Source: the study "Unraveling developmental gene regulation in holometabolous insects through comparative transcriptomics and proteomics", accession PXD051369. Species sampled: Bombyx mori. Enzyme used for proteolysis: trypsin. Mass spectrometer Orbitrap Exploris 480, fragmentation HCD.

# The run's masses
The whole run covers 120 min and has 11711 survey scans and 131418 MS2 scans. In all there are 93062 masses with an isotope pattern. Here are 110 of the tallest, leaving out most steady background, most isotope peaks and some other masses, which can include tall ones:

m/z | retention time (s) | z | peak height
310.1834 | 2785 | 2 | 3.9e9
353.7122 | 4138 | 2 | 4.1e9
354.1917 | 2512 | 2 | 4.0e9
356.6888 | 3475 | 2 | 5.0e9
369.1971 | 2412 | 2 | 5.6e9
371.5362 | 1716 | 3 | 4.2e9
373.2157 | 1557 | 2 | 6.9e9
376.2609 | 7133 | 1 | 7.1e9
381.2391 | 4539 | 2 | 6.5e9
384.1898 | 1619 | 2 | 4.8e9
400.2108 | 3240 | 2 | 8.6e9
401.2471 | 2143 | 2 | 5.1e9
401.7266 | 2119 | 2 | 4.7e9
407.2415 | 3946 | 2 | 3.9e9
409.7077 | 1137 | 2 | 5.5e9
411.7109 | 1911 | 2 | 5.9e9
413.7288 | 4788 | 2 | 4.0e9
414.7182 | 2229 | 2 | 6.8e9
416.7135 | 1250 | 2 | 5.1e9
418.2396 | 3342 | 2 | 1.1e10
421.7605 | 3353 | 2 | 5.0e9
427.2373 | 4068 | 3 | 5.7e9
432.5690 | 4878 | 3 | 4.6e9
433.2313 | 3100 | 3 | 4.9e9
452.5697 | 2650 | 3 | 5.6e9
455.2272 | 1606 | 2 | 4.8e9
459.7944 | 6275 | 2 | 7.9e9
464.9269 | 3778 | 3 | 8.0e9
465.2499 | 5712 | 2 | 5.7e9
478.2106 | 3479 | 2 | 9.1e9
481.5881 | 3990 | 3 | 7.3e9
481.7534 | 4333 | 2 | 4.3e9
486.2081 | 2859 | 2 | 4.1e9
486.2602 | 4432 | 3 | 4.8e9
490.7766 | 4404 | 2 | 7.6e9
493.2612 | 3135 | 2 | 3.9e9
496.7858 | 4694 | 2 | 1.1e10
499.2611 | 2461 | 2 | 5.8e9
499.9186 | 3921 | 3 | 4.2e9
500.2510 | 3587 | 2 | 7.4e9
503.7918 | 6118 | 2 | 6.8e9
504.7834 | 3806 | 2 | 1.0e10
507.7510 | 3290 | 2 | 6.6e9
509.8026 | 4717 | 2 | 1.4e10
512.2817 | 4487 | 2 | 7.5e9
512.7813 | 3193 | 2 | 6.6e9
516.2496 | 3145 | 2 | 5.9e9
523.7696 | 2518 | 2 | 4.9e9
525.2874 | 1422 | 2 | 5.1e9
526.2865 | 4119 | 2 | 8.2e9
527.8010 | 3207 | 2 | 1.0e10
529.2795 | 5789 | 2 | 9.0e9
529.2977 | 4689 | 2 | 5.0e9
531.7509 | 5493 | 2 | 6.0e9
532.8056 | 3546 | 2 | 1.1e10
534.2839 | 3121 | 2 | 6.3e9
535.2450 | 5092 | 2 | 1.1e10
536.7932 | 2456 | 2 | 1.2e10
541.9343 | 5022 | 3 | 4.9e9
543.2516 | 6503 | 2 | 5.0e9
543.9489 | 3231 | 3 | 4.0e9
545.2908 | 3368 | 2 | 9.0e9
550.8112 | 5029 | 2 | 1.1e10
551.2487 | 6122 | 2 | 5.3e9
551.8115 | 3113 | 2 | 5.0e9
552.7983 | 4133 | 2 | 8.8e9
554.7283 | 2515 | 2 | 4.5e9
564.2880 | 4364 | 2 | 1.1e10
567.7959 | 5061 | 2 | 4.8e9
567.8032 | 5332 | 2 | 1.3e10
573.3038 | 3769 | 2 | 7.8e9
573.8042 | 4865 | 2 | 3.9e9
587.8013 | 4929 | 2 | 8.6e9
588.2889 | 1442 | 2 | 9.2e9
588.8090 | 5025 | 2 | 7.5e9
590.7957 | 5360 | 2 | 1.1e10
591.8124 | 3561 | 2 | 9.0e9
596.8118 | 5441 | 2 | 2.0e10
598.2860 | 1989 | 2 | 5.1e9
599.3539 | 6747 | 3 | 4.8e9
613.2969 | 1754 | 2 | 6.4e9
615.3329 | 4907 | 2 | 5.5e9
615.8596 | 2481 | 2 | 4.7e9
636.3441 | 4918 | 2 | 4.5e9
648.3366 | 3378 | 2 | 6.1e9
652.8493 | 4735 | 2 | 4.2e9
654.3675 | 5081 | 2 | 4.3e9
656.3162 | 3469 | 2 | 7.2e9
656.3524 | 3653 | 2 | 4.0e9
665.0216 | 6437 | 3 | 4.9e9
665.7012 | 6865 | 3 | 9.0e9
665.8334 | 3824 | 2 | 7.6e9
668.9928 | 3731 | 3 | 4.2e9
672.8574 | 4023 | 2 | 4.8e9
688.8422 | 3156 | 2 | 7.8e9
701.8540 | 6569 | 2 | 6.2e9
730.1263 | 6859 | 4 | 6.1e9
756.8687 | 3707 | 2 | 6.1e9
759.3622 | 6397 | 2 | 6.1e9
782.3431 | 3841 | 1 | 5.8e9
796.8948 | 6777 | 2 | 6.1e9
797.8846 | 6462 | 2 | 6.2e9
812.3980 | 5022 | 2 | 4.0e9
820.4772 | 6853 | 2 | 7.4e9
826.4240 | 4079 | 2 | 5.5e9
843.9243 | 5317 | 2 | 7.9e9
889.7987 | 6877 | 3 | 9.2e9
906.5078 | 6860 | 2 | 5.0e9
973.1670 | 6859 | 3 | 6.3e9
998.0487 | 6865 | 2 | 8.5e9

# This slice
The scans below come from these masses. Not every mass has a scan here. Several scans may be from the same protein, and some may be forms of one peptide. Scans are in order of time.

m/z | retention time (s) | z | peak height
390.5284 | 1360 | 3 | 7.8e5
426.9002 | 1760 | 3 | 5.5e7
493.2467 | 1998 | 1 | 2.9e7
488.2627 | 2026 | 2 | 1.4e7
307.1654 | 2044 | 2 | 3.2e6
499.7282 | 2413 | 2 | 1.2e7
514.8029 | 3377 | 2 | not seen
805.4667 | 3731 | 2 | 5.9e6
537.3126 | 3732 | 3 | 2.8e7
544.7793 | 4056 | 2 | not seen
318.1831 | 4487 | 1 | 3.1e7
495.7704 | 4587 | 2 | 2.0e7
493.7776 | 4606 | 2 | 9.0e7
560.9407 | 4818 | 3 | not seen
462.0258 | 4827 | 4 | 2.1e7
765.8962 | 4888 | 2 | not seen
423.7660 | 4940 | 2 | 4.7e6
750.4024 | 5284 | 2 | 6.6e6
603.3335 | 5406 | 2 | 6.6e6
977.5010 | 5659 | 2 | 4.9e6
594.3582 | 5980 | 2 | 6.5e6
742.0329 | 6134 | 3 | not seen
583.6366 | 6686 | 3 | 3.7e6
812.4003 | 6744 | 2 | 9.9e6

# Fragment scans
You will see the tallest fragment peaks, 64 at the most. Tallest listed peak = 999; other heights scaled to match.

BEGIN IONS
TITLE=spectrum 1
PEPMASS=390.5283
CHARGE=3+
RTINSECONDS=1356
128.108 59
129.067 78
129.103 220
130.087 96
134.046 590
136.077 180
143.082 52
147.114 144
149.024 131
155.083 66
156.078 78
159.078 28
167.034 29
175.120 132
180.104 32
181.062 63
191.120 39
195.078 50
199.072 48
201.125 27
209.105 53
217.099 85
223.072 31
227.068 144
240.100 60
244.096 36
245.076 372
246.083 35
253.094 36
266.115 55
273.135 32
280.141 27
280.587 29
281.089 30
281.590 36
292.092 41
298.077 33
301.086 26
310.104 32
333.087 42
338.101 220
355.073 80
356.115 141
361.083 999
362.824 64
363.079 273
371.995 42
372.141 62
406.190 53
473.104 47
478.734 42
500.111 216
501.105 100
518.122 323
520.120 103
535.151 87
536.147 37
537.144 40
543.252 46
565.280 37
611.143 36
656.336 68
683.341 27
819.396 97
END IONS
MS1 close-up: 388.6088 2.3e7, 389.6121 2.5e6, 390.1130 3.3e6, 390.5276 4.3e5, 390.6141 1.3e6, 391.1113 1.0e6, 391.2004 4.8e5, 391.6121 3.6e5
ID: AAAHYLHC(cam)AR [90%]
Interpreted peaks: 136.077 [immonium Y] | 143.082 [b2] | 175.120 [y1] | 406.190 [y3] | 478.734 [y7^2+] | 543.252 [y4] | 656.336 [y5] | 819.396 [y6]

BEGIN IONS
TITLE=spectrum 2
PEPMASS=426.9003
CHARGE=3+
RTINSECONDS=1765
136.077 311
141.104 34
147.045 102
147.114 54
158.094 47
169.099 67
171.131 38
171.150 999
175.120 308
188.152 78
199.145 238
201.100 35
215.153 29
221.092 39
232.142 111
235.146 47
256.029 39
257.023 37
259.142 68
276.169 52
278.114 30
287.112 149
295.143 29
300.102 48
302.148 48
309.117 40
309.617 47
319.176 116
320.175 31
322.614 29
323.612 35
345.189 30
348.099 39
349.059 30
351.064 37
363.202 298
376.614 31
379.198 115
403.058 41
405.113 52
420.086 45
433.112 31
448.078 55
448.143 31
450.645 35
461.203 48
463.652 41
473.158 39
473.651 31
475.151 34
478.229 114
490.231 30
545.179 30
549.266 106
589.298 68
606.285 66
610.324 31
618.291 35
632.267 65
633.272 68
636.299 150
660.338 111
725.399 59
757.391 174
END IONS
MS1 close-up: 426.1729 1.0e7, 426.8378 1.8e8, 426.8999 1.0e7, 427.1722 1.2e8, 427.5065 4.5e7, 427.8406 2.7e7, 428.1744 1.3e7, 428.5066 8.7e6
ID: no confident match

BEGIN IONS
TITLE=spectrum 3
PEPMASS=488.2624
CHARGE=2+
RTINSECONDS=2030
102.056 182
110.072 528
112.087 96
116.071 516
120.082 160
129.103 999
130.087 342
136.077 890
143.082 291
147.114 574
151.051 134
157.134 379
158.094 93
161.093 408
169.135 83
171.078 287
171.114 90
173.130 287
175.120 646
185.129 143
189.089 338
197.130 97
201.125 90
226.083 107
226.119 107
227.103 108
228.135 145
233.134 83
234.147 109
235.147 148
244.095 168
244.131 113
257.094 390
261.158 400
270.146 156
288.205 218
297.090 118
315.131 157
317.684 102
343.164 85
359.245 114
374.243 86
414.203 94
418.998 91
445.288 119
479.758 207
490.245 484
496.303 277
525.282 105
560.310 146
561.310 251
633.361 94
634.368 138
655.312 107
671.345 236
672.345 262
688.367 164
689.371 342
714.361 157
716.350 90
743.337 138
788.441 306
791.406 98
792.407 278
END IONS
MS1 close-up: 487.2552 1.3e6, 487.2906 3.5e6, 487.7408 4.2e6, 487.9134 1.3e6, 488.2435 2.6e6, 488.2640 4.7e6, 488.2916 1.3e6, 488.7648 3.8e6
ID: STVQDAINK [99%]
Interpreted peaks: 129.103 [y1-H2O] | 130.087 [y1-NH3] | 147.114 [y1] | 161.093 [a2] | 171.078 [b2-H2O] | 189.089 [b2] | 244.131 [y2-NH3] | 261.158 [y2] | 270.146 [b3-H2O] | 315.131 [internal QDA] | 343.164 [internal VQD] | 374.243 [y3] | 414.203 [internal VQDA] | 560.310 [y5] | 671.345 [y6-NH3] | 688.367 [y6]

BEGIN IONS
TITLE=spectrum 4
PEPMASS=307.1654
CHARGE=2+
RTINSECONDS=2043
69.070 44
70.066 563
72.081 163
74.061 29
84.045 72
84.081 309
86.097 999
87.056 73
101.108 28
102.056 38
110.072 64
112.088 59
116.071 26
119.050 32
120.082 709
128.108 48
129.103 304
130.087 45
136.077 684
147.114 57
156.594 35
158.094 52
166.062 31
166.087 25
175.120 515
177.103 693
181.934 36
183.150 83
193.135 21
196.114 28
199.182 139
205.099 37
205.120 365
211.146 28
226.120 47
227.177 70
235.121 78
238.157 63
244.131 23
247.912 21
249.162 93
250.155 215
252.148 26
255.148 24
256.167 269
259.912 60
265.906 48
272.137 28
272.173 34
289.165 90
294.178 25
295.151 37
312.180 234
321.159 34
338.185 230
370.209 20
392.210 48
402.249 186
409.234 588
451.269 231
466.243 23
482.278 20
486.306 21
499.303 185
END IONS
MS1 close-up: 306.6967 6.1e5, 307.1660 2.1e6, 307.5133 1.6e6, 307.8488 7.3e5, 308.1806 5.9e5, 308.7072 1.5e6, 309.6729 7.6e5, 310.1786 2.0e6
ID: no confident match

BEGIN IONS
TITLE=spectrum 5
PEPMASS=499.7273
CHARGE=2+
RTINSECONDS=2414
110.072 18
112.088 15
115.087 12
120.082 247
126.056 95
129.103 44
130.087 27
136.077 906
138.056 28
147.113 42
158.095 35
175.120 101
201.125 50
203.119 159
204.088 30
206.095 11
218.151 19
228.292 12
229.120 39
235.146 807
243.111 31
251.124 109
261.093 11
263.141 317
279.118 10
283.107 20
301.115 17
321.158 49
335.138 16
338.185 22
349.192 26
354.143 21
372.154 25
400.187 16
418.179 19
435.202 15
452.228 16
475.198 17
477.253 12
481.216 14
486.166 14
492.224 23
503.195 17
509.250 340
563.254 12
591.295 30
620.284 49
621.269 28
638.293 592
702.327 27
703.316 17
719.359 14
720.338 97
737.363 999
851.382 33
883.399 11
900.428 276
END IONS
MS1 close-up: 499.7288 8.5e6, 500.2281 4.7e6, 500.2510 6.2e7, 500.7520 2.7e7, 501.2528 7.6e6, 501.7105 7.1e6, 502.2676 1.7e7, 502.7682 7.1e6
ID: FMENQMAK [90%]
Interpreted peaks: 120.082 [immonium F] | 129.103 [y1-H2O] | 130.087 [y1-NH3] | 147.113 [y1] | 201.125 [y2-NH3] | 218.151 [y2] | 251.124 [a2] | 279.118 [b2] | 349.192 [y3] | 477.253 [y4] | 591.295 [y5] | 702.327 [y6-H2O] | 703.316 [y6-NH3] | 720.338 [y6] | 851.382 [y7]
Probable second peptide in the scan: VYVEGNYR/2 at m/z 500.25, with 175.120 [y1] | 263.141 [b2] | 338.185 [y2] | 452.228 [y3] | 509.250 [y4] | 638.293 [y5] | 737.363 [y6] | 900.428 [y7]

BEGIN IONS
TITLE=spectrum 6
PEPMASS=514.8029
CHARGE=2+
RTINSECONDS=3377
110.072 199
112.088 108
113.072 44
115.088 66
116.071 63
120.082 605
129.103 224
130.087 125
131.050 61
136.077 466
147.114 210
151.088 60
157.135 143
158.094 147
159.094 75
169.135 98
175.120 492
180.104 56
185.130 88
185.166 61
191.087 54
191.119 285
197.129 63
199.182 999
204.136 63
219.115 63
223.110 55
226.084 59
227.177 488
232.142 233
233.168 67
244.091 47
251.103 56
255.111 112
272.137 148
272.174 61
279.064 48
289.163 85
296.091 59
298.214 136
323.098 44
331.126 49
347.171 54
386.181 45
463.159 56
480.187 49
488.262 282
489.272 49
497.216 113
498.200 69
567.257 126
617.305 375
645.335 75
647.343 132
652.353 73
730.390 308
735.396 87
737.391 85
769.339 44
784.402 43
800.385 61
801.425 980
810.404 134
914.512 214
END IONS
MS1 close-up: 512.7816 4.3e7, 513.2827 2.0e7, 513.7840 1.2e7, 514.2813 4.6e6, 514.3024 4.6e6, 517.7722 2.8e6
ID: ILALEAQNR selected as M+1 [99%]
Interpreted peaks: 112.088 [immonium R-NH3] | 157.135 [internal LA-CO] | 158.094 [y1-NH3] | 175.120 [y1] | 185.130 [internal LA] | 199.182 [a2] | 227.177 [b2] | 272.137 [y2-NH3] | 289.163 [y2] | 298.214 [b3] | 488.262 [y4] | 617.305 [y5] | 730.390 [y6] | 784.402 [y7-NH3] | 801.425 [y7] | 914.512 [y8]

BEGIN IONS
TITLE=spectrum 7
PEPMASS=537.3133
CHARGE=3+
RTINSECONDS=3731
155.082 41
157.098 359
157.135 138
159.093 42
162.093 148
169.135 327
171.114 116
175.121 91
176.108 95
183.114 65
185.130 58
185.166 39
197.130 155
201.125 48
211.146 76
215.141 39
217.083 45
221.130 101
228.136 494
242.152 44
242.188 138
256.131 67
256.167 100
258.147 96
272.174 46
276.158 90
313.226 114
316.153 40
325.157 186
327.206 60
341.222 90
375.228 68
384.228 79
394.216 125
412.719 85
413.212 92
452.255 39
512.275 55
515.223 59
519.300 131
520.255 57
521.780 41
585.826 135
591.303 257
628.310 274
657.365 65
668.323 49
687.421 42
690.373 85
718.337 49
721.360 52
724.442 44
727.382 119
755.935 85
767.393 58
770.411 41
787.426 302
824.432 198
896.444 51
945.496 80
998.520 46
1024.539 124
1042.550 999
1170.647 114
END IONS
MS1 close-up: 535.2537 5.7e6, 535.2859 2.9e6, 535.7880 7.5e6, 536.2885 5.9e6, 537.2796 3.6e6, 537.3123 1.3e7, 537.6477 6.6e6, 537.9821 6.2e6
ID: VGVAIKPGTPVSEVEK [99%]
Interpreted peaks: 155.082 [internal PG] | 157.098 [b2] | 157.135 [internal AI-CO] | 169.135 [internal PV-CO] | 171.114 [internal VA] | 185.130 [internal AI] | 197.130 [internal PV] | 217.083 [internal SE] | 228.136 [internal GVA] | 242.188 [internal IK] | 256.131 [internal PGT] | 256.167 [b3] | 258.147 [y2-H2O] | 276.158 [y2] | 313.226 [internal AIK] | 316.153 [internal VSE] | 327.206 [b4] | 341.222 [internal GVAI] | 375.228 [y3] | 384.228 [internal KPGT] | 394.216 [y7^2+] | 452.255 [internal PGTPV] | 512.275 [internal PVSEV] | 521.780 [y10^2+] | 585.826 [y11^2+] | 591.303 [y5] | 690.373 [y6] | 755.935 [y15^2+] | 787.426 [y7] | 945.496 [y9] | 1024.539 [y10-H2O] | 1042.550 [y10] | 1170.647 [y11]

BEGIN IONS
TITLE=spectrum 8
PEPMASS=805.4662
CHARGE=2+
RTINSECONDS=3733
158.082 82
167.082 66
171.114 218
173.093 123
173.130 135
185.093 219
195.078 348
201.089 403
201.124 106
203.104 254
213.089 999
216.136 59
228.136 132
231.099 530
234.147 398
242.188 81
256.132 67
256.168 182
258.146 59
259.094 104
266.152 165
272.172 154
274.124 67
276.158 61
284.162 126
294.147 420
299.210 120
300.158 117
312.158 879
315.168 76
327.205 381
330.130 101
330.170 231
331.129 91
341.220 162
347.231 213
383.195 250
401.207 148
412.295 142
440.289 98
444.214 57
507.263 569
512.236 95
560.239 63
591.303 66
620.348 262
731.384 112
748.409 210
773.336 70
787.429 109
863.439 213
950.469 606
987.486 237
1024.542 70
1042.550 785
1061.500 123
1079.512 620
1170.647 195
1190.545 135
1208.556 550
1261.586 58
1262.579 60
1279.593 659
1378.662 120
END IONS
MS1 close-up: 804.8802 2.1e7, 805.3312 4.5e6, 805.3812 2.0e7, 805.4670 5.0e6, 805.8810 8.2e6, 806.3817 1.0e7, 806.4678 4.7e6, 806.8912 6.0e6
Same neutral mass as scan 7, in a different charge state and at about the same time. Shared peaks include scan 7's b3, b4, y2, y5, y7, y10 and y11.
ID: VGVAIKPGTPVSEVEK [90%]
Interpreted peaks: 256.168 [b3] | 258.146 [y2-H2O] | 276.158 [y2] | 299.210 [a4] | 327.205 [b4] | 412.295 [a5] | 440.289 [b5] | 591.303 [y5] | 787.429 [y7] | 1024.542 [y10-H2O] | 1042.550 [y10] | 1170.647 [y11]
Probable second peptide in the scan: ETVAEESDQLC(cam)LSK/2 at m/z 804.88, with 231.099 [b2] | 234.147 [y2] | 330.170 [b3] | 347.231 [y3] | 401.207 [b4] | 507.263 [y4] | 620.348 [y5] | 748.409 [y6] | 863.439 [y7] | 950.469 [y8] | 1079.512 [y9] | 1208.556 [y10] | 1279.593 [y11] | 1378.662 [y12]

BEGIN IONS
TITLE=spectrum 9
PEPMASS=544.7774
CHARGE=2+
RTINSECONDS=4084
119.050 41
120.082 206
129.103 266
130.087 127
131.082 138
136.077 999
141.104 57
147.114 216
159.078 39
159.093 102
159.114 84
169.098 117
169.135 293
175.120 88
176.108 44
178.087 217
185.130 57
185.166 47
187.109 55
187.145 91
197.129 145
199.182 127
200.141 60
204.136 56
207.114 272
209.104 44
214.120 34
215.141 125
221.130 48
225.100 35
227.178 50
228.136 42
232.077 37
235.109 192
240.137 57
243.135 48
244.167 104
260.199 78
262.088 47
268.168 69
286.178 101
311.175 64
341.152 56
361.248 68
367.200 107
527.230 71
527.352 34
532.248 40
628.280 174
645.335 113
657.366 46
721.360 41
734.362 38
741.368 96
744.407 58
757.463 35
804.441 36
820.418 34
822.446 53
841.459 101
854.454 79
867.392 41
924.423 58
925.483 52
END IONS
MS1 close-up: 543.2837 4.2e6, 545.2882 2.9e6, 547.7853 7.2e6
ID: YALITC(cam)YGK [99%]
Interpreted peaks: 129.103 [y1-H2O] | 130.087 [y1-NH3] | 136.077 [immonium Y] | 147.114 [y1] | 187.109 [y2-NH3] | 204.136 [y2] | 207.114 [a2] | 235.109 [b2] | 367.200 [y3] | 527.230 [y4] | 628.280 [y5] | 741.368 [y6] | 854.454 [y7] | 925.483 [y8]

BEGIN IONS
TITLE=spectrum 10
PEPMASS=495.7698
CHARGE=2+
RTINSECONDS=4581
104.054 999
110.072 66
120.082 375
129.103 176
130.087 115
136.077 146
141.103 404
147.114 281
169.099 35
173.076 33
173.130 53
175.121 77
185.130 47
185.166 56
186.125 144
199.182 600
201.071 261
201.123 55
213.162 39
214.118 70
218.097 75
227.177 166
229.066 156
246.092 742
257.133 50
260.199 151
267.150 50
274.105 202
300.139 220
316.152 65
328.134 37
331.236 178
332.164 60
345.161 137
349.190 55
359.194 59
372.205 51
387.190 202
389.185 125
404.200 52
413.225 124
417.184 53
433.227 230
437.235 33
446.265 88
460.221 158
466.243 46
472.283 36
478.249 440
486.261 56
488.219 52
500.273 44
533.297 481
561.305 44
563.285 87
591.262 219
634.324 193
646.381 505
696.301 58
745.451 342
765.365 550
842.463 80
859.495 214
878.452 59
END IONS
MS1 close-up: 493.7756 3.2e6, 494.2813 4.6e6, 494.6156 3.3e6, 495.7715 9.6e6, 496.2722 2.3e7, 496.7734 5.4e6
ID: MNVLSDALK [99%]
Interpreted peaks: 104.054 [immonium M] | 129.103 [y1-H2O] | 130.087 [y1-NH3] | 147.114 [y1] | 173.130 [internal LS-CO] | 185.130 [internal AL] | 185.166 [internal VL-CO] | 186.125 [internal NV-CO] | 201.123 [internal LS] | 213.162 [internal VL] | 214.118 [internal NV] | 218.097 [a2] | 229.066 [b2-NH3] | 246.092 [b2] | 260.199 [y2] | 267.150 [y5^2+] | 274.105 [internal SDA] | 316.152 [internal LSD] | 328.134 [b3-NH3] | 331.236 [y3] | 345.161 [b3] | 387.190 [internal LSDA] | 446.265 [y4] | 533.297 [y5] | 646.381 [y6] | 745.451 [y7] | 842.463 [y8-NH3] | 859.495 [y8]

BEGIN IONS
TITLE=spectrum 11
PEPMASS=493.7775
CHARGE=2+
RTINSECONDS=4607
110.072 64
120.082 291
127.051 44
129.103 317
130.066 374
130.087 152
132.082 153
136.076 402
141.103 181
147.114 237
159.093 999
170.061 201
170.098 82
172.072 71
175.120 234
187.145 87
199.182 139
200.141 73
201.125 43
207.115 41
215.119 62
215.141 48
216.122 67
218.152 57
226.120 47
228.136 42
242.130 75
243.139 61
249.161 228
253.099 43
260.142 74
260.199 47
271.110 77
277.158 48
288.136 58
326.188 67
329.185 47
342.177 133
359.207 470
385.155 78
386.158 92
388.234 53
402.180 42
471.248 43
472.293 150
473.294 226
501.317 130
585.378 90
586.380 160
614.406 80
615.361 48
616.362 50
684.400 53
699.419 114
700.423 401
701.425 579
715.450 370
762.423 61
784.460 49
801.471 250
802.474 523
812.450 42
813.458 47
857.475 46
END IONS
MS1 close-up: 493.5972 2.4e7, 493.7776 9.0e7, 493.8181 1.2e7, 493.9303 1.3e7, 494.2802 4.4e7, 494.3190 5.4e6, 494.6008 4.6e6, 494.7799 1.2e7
ID: WTNLLPSR [99%]
Interpreted peaks: 159.093 [immonium W] | 175.120 [y1] | 228.136 [y4-NH3^2+] | 260.142 [a2] | 288.136 [b2] | 329.185 [internal TNL] | 342.177 [y3-NH3] | 359.207 [y3] | 385.155 [b3-NH3] | 402.180 [b3] | 472.293 [y4] | 585.378 [y5] | 699.419 [y6]

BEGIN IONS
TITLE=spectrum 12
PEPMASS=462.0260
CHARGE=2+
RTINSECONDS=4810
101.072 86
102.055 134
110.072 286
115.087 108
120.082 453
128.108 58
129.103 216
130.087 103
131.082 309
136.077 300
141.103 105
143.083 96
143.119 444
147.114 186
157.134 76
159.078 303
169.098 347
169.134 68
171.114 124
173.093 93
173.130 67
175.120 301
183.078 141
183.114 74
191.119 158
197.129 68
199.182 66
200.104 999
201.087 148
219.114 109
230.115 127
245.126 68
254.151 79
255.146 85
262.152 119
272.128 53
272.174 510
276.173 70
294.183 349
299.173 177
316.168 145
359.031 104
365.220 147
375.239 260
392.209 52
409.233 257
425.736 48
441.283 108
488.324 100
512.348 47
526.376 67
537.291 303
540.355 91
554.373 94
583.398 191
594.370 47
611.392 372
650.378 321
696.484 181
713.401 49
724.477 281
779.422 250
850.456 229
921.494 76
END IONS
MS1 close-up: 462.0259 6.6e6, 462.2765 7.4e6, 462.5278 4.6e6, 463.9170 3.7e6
ID: unassigned

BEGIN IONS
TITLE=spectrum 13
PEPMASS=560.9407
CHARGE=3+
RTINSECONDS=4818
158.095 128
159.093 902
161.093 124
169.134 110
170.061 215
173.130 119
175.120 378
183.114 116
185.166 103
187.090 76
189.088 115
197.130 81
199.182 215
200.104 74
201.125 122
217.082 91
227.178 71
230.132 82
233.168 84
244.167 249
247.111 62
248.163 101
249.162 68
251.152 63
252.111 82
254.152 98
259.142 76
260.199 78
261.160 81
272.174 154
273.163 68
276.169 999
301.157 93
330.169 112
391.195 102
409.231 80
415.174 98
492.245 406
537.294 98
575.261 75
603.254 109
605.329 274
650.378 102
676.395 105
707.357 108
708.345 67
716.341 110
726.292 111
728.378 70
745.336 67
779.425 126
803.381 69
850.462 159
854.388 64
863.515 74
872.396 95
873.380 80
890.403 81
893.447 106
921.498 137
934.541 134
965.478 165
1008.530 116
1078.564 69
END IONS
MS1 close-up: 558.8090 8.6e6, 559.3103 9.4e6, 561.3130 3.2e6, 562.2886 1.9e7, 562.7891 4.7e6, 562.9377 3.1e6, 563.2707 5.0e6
ID: STYNHLSSWLTDTR [99%]
Interpreted peaks: 158.095 [y1-NH3] | 159.093 [immonium W] | 161.093 [a2] | 173.130 [internal LS-CO] | 175.120 [y1] | 183.114 [internal LS-H2O] | 189.088 [b2] | 201.125 [internal LS] | 217.082 [internal TD] | 251.152 [internal HL] | 252.111 [internal NH] | 259.142 [y2-NH3] | 276.169 [y2] | 330.169 [internal LTD] | 391.195 [y3] | 415.174 [internal YNH] | 492.245 [y4] | 575.261 [a5] | 603.254 [b5] | 605.329 [y5] | 716.341 [b6] | 745.336 [b13-NH3^2+] | 803.381 [b7] | 872.396 [b8-H2O] | 873.380 [b8-NH3] | 890.403 [b8] | 965.478 [y8] | 1078.564 [y9]

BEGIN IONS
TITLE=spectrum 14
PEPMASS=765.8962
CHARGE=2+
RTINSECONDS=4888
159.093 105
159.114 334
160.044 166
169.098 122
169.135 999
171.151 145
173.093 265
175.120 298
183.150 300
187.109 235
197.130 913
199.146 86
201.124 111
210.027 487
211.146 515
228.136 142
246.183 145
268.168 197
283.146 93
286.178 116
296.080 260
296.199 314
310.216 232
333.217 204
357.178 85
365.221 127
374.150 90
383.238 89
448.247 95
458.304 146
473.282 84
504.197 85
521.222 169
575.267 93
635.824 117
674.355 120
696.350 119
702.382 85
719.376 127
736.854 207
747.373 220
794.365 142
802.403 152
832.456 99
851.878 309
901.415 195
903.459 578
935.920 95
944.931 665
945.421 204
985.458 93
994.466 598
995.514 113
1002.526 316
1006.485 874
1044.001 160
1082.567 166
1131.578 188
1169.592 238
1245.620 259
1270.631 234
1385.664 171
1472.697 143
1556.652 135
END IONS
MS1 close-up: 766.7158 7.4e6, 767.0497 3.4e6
ID: TALNEVTQELQER [99%]
Interpreted peaks: 173.093 [b2] | 175.120 [y1] | 268.168 [b3-H2O] | 286.178 [b3] | 674.355 [y5] | 802.403 [y6] | 903.459 [y7] | 1002.526 [y8] | 1131.578 [y9] | 1245.620 [y10]

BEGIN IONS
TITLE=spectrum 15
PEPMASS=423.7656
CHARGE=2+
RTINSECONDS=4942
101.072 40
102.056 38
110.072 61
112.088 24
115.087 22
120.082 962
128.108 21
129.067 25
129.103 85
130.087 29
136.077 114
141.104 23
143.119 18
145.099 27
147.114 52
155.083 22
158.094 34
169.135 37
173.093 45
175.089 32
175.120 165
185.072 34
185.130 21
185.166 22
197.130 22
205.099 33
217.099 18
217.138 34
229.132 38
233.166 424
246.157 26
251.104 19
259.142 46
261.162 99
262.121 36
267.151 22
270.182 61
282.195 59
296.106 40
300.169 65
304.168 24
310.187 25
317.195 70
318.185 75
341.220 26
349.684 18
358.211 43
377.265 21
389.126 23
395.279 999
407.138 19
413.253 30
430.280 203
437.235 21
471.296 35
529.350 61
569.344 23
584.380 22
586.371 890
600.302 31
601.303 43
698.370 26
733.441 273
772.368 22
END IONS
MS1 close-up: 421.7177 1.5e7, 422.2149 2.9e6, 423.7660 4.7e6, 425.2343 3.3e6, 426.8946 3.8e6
ID: LFGVLAAR [99%]
Interpreted peaks: 112.088 [immonium R-NH3] | 120.082 [immonium F] | 158.094 [y1-NH3] | 175.120 [y1] | 185.130 [internal LA] | 205.099 [internal FG] | 229.132 [y2-NH3] | 233.166 [a2] | 246.157 [y2] | 261.162 [b2] | 270.182 [internal GVL] | 300.169 [b3-H2O] | 304.168 [internal FGV] | 317.195 [y3] | 318.185 [b3] | 341.220 [internal GVLA] | 413.253 [y4-NH3] | 430.280 [y4] | 529.350 [y5] | 569.344 [y6-NH3] | 586.371 [y6] | 733.441 [y7]

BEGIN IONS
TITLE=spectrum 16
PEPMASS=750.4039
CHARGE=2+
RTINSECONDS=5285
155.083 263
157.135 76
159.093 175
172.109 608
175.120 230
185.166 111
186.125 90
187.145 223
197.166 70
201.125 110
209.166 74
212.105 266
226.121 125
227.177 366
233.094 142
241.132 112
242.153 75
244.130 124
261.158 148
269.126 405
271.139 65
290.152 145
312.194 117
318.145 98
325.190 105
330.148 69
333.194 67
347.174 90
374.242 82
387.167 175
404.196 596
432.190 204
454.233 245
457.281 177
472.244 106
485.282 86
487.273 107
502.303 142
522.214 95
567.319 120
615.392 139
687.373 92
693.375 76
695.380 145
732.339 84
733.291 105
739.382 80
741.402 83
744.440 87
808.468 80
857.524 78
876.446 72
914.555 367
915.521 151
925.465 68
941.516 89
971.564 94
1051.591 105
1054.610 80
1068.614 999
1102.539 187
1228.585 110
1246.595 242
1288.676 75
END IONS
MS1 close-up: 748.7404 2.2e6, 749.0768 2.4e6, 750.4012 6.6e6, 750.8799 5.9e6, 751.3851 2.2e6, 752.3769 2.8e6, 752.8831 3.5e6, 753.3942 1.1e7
ID: GGPGYPNLEIQLNK [99%]
Interpreted peaks: 212.105 [b3] | 241.132 [a4] | 244.130 [y2-NH3] | 261.158 [y2] | 269.126 [b4] | 318.145 [internal PGY] | 325.190 [internal PNL] | 374.242 [y3] | 404.196 [a5] | 432.190 [b5] | 454.233 [internal PNLE] | 485.282 [y4-NH3] | 502.303 [y4] | 567.319 [internal PNLEI] | 615.392 [y5] | 693.375 [y12^2+] | 695.380 [internal PNLEIQ] | 741.402 [precursor-H2O^2+] | 744.440 [y6] | 857.524 [y7] | 971.564 [y8] | 1051.591 [y9-NH3] | 1068.614 [y9]

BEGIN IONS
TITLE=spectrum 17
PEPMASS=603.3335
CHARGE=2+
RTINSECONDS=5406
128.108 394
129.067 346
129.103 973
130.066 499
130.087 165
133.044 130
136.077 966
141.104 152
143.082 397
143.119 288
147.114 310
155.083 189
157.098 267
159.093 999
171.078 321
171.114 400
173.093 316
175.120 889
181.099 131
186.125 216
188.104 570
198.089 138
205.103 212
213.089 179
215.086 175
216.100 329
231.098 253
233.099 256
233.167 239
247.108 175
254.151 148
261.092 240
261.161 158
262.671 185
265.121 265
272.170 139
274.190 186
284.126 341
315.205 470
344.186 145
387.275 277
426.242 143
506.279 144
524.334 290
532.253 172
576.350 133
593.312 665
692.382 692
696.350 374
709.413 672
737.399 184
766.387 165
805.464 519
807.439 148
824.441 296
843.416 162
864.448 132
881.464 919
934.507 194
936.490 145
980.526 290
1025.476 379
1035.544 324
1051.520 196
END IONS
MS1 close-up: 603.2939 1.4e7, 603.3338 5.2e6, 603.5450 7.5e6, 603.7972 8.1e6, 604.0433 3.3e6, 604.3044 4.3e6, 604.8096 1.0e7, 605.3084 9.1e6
ID: VATELVSSMLR [99%]
Interpreted peaks: 143.119 [a2] | 171.114 [b2] | 175.120 [y1] | 254.151 [b3-H2O] | 344.186 [internal TEL] | 506.279 [y4] | 593.312 [y5] | 692.382 [y6] | 805.464 [y7] | 934.507 [y8]

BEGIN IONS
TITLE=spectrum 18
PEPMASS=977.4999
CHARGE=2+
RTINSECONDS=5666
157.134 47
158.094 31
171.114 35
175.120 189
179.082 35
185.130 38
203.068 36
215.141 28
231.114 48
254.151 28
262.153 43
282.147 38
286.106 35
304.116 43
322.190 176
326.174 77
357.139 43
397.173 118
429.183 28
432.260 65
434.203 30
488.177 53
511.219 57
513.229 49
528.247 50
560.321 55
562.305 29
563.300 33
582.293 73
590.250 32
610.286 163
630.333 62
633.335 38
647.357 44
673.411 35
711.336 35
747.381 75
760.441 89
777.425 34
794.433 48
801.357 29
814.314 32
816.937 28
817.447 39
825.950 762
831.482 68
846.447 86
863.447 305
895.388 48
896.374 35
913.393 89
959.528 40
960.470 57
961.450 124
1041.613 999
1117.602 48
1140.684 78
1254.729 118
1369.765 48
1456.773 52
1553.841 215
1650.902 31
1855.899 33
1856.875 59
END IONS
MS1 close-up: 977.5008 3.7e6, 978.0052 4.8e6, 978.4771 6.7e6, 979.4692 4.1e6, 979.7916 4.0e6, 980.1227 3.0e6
ID: SDTPPSDNVPLASIQGLSR [99%]
Interpreted peaks: 157.134 [internal LA-CO] | 158.094 [y1-NH3] | 171.114 [internal GL] | 175.120 [y1] | 185.130 [internal LA] | 203.068 [b2] | 262.153 [y2] | 282.147 [internal PPS] | 286.106 [b3-H2O] | 304.116 [b3] | 397.173 [internal PPSD] | 432.260 [y4] | 511.219 [internal PPSDN] | 560.321 [y5] | 610.286 [internal PPSDNV] | 673.411 [y6] | 760.441 [y7] | 777.425 [y15^2+] | 825.950 [y16^2+] | 831.482 [y8] | 895.388 [b9-H2O] | 896.374 [b9-NH3] | 913.393 [b9] | 1041.613 [y10] | 1140.684 [y11] | 1254.729 [y12] | 1369.765 [y13] | 1553.841 [y15] | 1650.902 [y16]

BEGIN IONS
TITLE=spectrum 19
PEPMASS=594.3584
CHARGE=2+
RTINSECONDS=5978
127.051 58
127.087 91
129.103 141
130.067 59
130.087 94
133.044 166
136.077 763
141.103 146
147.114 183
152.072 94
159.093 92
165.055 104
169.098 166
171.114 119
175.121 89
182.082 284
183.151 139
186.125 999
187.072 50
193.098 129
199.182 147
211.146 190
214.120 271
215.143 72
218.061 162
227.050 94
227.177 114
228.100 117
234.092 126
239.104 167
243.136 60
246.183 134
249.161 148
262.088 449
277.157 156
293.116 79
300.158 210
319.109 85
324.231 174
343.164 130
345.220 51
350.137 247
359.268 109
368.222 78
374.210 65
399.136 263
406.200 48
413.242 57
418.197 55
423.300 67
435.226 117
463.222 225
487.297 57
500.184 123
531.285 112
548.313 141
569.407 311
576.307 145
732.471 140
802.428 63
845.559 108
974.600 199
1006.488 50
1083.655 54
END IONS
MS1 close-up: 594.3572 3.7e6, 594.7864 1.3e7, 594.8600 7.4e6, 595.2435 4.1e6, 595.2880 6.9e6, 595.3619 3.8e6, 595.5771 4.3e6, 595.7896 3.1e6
ID: NVELYPIIVK [99%]
Interpreted peaks: 129.103 [y1-H2O] | 130.087 [y1-NH3] | 136.077 [immonium Y] | 147.114 [y1] | 186.125 [a2] | 214.120 [b2] | 246.183 [y2] | 324.231 [internal PII] | 343.164 [b3] | 359.268 [y3] | 374.210 [internal LYP] | 406.200 [internal ELY] | 423.300 [internal PIIV] | 487.297 [internal LYPI] | 569.407 [y5] | 732.471 [y6] | 845.559 [y7] | 974.600 [y8]

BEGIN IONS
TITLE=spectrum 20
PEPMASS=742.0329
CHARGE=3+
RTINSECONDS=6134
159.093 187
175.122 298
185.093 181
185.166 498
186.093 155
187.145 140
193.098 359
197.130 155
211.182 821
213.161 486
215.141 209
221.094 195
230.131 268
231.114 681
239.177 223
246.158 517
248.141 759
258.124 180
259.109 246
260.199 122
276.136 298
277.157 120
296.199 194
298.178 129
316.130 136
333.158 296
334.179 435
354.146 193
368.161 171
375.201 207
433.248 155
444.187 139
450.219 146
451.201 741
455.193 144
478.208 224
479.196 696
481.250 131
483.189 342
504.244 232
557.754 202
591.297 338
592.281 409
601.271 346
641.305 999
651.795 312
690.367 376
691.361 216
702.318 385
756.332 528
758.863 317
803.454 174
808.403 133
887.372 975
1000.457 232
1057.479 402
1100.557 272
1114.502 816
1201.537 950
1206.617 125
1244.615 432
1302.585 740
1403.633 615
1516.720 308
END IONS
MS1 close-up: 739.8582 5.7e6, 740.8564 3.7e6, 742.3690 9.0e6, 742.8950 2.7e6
ID: QFGYLVLTTSGGIMDHEEAR [99%]
Interpreted peaks: 175.122 [y1] | 185.166 [internal LV-CO] | 187.145 [internal LT-CO] | 193.098 [internal GY-CO] | 197.130 [internal LT-H2O] | 213.161 [internal LV] | 215.141 [internal LT] | 221.094 [internal GY] | 246.158 [y2] | 248.141 [a2] | 258.124 [b2-H2O] | 259.109 [b2-NH3] | 276.136 [b2] | 277.157 [internal YL] | 316.130 [b3-NH3] | 333.158 [b3] | 334.179 [internal GYL] | 368.161 [internal FGY] | 375.201 [y3] | 433.248 [internal GYLV] | 444.187 [y7^2+] | 478.208 [b4-H2O] | 479.196 [b4-NH3] | 481.250 [internal FGYL] | 504.244 [y4] | 557.754 [y10^2+] | 591.297 [b5-H2O] | 592.281 [b5-NH3] | 601.271 [y11^2+] | 641.305 [y5] | 651.795 [y12^2+] | 690.367 [b6-H2O] | 702.318 [y13^2+] | 756.332 [y6] | 758.863 [y14^2+] | 803.454 [b7-H2O] | 808.403 [y15^2+] | 887.372 [y7] | 1000.457 [y8] | 1057.479 [y9] | 1114.502 [y10] | 1201.537 [y11] | 1206.617 [b12-H2O] | 1302.585 [y12] | 1403.633 [y13] | 1516.720 [y14]

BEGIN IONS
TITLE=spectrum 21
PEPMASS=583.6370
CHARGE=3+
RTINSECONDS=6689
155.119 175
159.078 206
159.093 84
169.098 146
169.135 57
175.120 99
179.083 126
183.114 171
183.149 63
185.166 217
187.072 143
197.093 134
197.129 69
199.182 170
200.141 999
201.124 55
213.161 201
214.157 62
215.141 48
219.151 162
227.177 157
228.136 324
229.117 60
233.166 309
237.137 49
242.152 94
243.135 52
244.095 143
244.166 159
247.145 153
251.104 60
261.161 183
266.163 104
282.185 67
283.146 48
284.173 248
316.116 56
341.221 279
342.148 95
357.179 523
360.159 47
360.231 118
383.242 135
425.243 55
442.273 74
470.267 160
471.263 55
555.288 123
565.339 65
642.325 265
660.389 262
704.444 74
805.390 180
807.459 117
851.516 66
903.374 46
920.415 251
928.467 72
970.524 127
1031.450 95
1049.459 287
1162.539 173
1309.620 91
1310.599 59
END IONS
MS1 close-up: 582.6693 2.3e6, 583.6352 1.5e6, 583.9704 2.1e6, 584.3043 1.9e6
ID: NLLVFLEDYSGDVHK [99%]
Interpreted peaks: 200.141 [a2] | 228.136 [b2] | 266.163 [y2-H2O] | 284.173 [y2] | 341.221 [b3] | 360.231 [internal LVF] | 383.242 [y3] | 555.288 [y5] | 642.325 [y6] | 805.390 [y7] | 920.415 [y8] | 1031.450 [y9-H2O] | 1049.459 [y9] | 1162.539 [y10] | 1309.620 [y11]

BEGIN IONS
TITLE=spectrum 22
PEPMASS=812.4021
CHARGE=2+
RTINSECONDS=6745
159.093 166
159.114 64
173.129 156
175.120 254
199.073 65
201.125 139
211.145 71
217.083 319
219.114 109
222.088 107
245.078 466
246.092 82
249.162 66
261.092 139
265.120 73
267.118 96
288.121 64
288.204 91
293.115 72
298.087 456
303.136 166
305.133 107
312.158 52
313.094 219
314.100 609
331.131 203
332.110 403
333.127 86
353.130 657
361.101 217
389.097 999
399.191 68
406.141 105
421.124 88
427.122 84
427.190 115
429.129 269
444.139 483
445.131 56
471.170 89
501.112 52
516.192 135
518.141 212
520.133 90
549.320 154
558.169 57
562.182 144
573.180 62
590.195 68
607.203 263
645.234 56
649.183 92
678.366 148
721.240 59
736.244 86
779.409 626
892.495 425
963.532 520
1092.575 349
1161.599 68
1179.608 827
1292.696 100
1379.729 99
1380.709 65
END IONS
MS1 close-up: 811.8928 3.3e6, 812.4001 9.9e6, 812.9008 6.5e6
ID: DESLSEAITENFLR [99%]
Interpreted peaks: 173.129 [internal SL-CO] | 175.120 [y1] | 201.125 [internal SL] | 217.083 [a2] | 245.078 [b2] | 288.121 [internal SEA] | 288.204 [y2] | 314.100 [b3-H2O] | 332.110 [b3] | 549.320 [y4] | 678.366 [y5] | 779.409 [y6] | 892.495 [y7] | 963.532 [y8] | 1092.575 [y9] | 1161.599 [y10-H2O] | 1179.608 [y10] | 1292.696 [y11] | 1379.729 [y12]

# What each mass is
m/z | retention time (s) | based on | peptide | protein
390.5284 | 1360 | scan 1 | AAAHYLHC(cam)AR | Maestro heat-like repeat-containing protein family member 1 (A0A8R2LUN3)
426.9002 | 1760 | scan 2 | unassigned | -
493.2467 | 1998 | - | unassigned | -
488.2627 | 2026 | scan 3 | STVQDAINK | Ribulose-phosphate 3-epimerase (A0A8R2ANP5)
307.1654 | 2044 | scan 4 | unassigned | -
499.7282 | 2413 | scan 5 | FMENQMAK | Ribulose-phosphate 3-epimerase (A0A8R2ANP5)
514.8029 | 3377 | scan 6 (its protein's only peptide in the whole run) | ILALEAQNR selected as M+1 | Amine oxidase domain-containing protein (A0A8R2QVW2) (rests on one peptide)
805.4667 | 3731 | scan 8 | VGVAIKPGTPVSEVEK | Ribulose-phosphate 3-epimerase (A0A8R2ANP5)
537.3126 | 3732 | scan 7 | VGVAIKPGTPVSEVEK | Ribulose-phosphate 3-epimerase (A0A8R2ANP5)
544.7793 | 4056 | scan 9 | YALITC(cam)YGK | Maestro heat-like repeat-containing protein family member 1 (A0A8R2LUN3)
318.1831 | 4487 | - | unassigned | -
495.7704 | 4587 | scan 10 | MNVLSDALK | RpS15A
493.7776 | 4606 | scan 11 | WTNLLPSR | RpS15A
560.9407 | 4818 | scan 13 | STYNHLSSWLTDTR | Ras-related protein Rab-14 (A0A8R2AMG7)
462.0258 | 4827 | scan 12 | unassigned | -
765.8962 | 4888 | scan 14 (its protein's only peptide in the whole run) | TALNEVTQELQER | SAM domain-containing protein (A0A8R2C9F4) (rests on one peptide)
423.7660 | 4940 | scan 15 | LFGVLAAR | Maestro heat-like repeat-containing protein family member 1 (A0A8R2LUN3)
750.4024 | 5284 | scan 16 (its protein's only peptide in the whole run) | GGPGYPNLEIQLNK | Amine oxidase domain-containing protein (A0A8R2QVW2) (rests on one peptide)
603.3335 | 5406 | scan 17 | VATELVSSMLR | Maestro heat-like repeat-containing protein family member 1 (A0A8R2LUN3)
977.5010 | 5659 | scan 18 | SDTPPSDNVPLASIQGLSR | Maestro heat-like repeat-containing protein family member 1 (A0A8R2LUN3)
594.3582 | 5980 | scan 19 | NVELYPIIVK | Maestro heat-like repeat-containing protein family member 1 (A0A8R2LUN3)
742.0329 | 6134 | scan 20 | QFGYLVLTTSGGIMDHEEAR | RpS15A
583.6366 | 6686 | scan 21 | NLLVFLEDYSGDVHK | Maestro heat-like repeat-containing protein family member 1 (A0A8R2LUN3)
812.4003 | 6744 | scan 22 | DESLSEAITENFLR | Maestro heat-like repeat-containing protein family member 1 (A0A8R2LUN3)

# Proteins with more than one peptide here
- Scans 1, 9, 15, 17, 18, 19, 21 and 22: 8 peptides of Maestro heat-like repeat-containing protein family member 1 (A0A8R2LUN3). These scans cover residues 87-97, 554-568, 732-740, 822-831, 1148-1161, 1410-1428, 1469-1476 and 1565-1574 of its 1651 residues.
- Scans 3, 5, 7 and 8: 3 peptides of Ribulose-phosphate 3-epimerase (A0A8R2ANP5). These scans cover residues 116-131, 153-160 and 216-224 of its 224 residues.
- Scans 6 and 16: 2 peptides of Amine oxidase domain-containing protein (A0A8R2QVW2). These scans cover residues 50-58 and 226-239 of its 485 residues.
- Scans 10, 11 and 20: 3 peptides of Ribosomal protein S15A (RpS15A, Q5UAM7). These scans cover residues 4-12 and 89-116 of its 129 residues.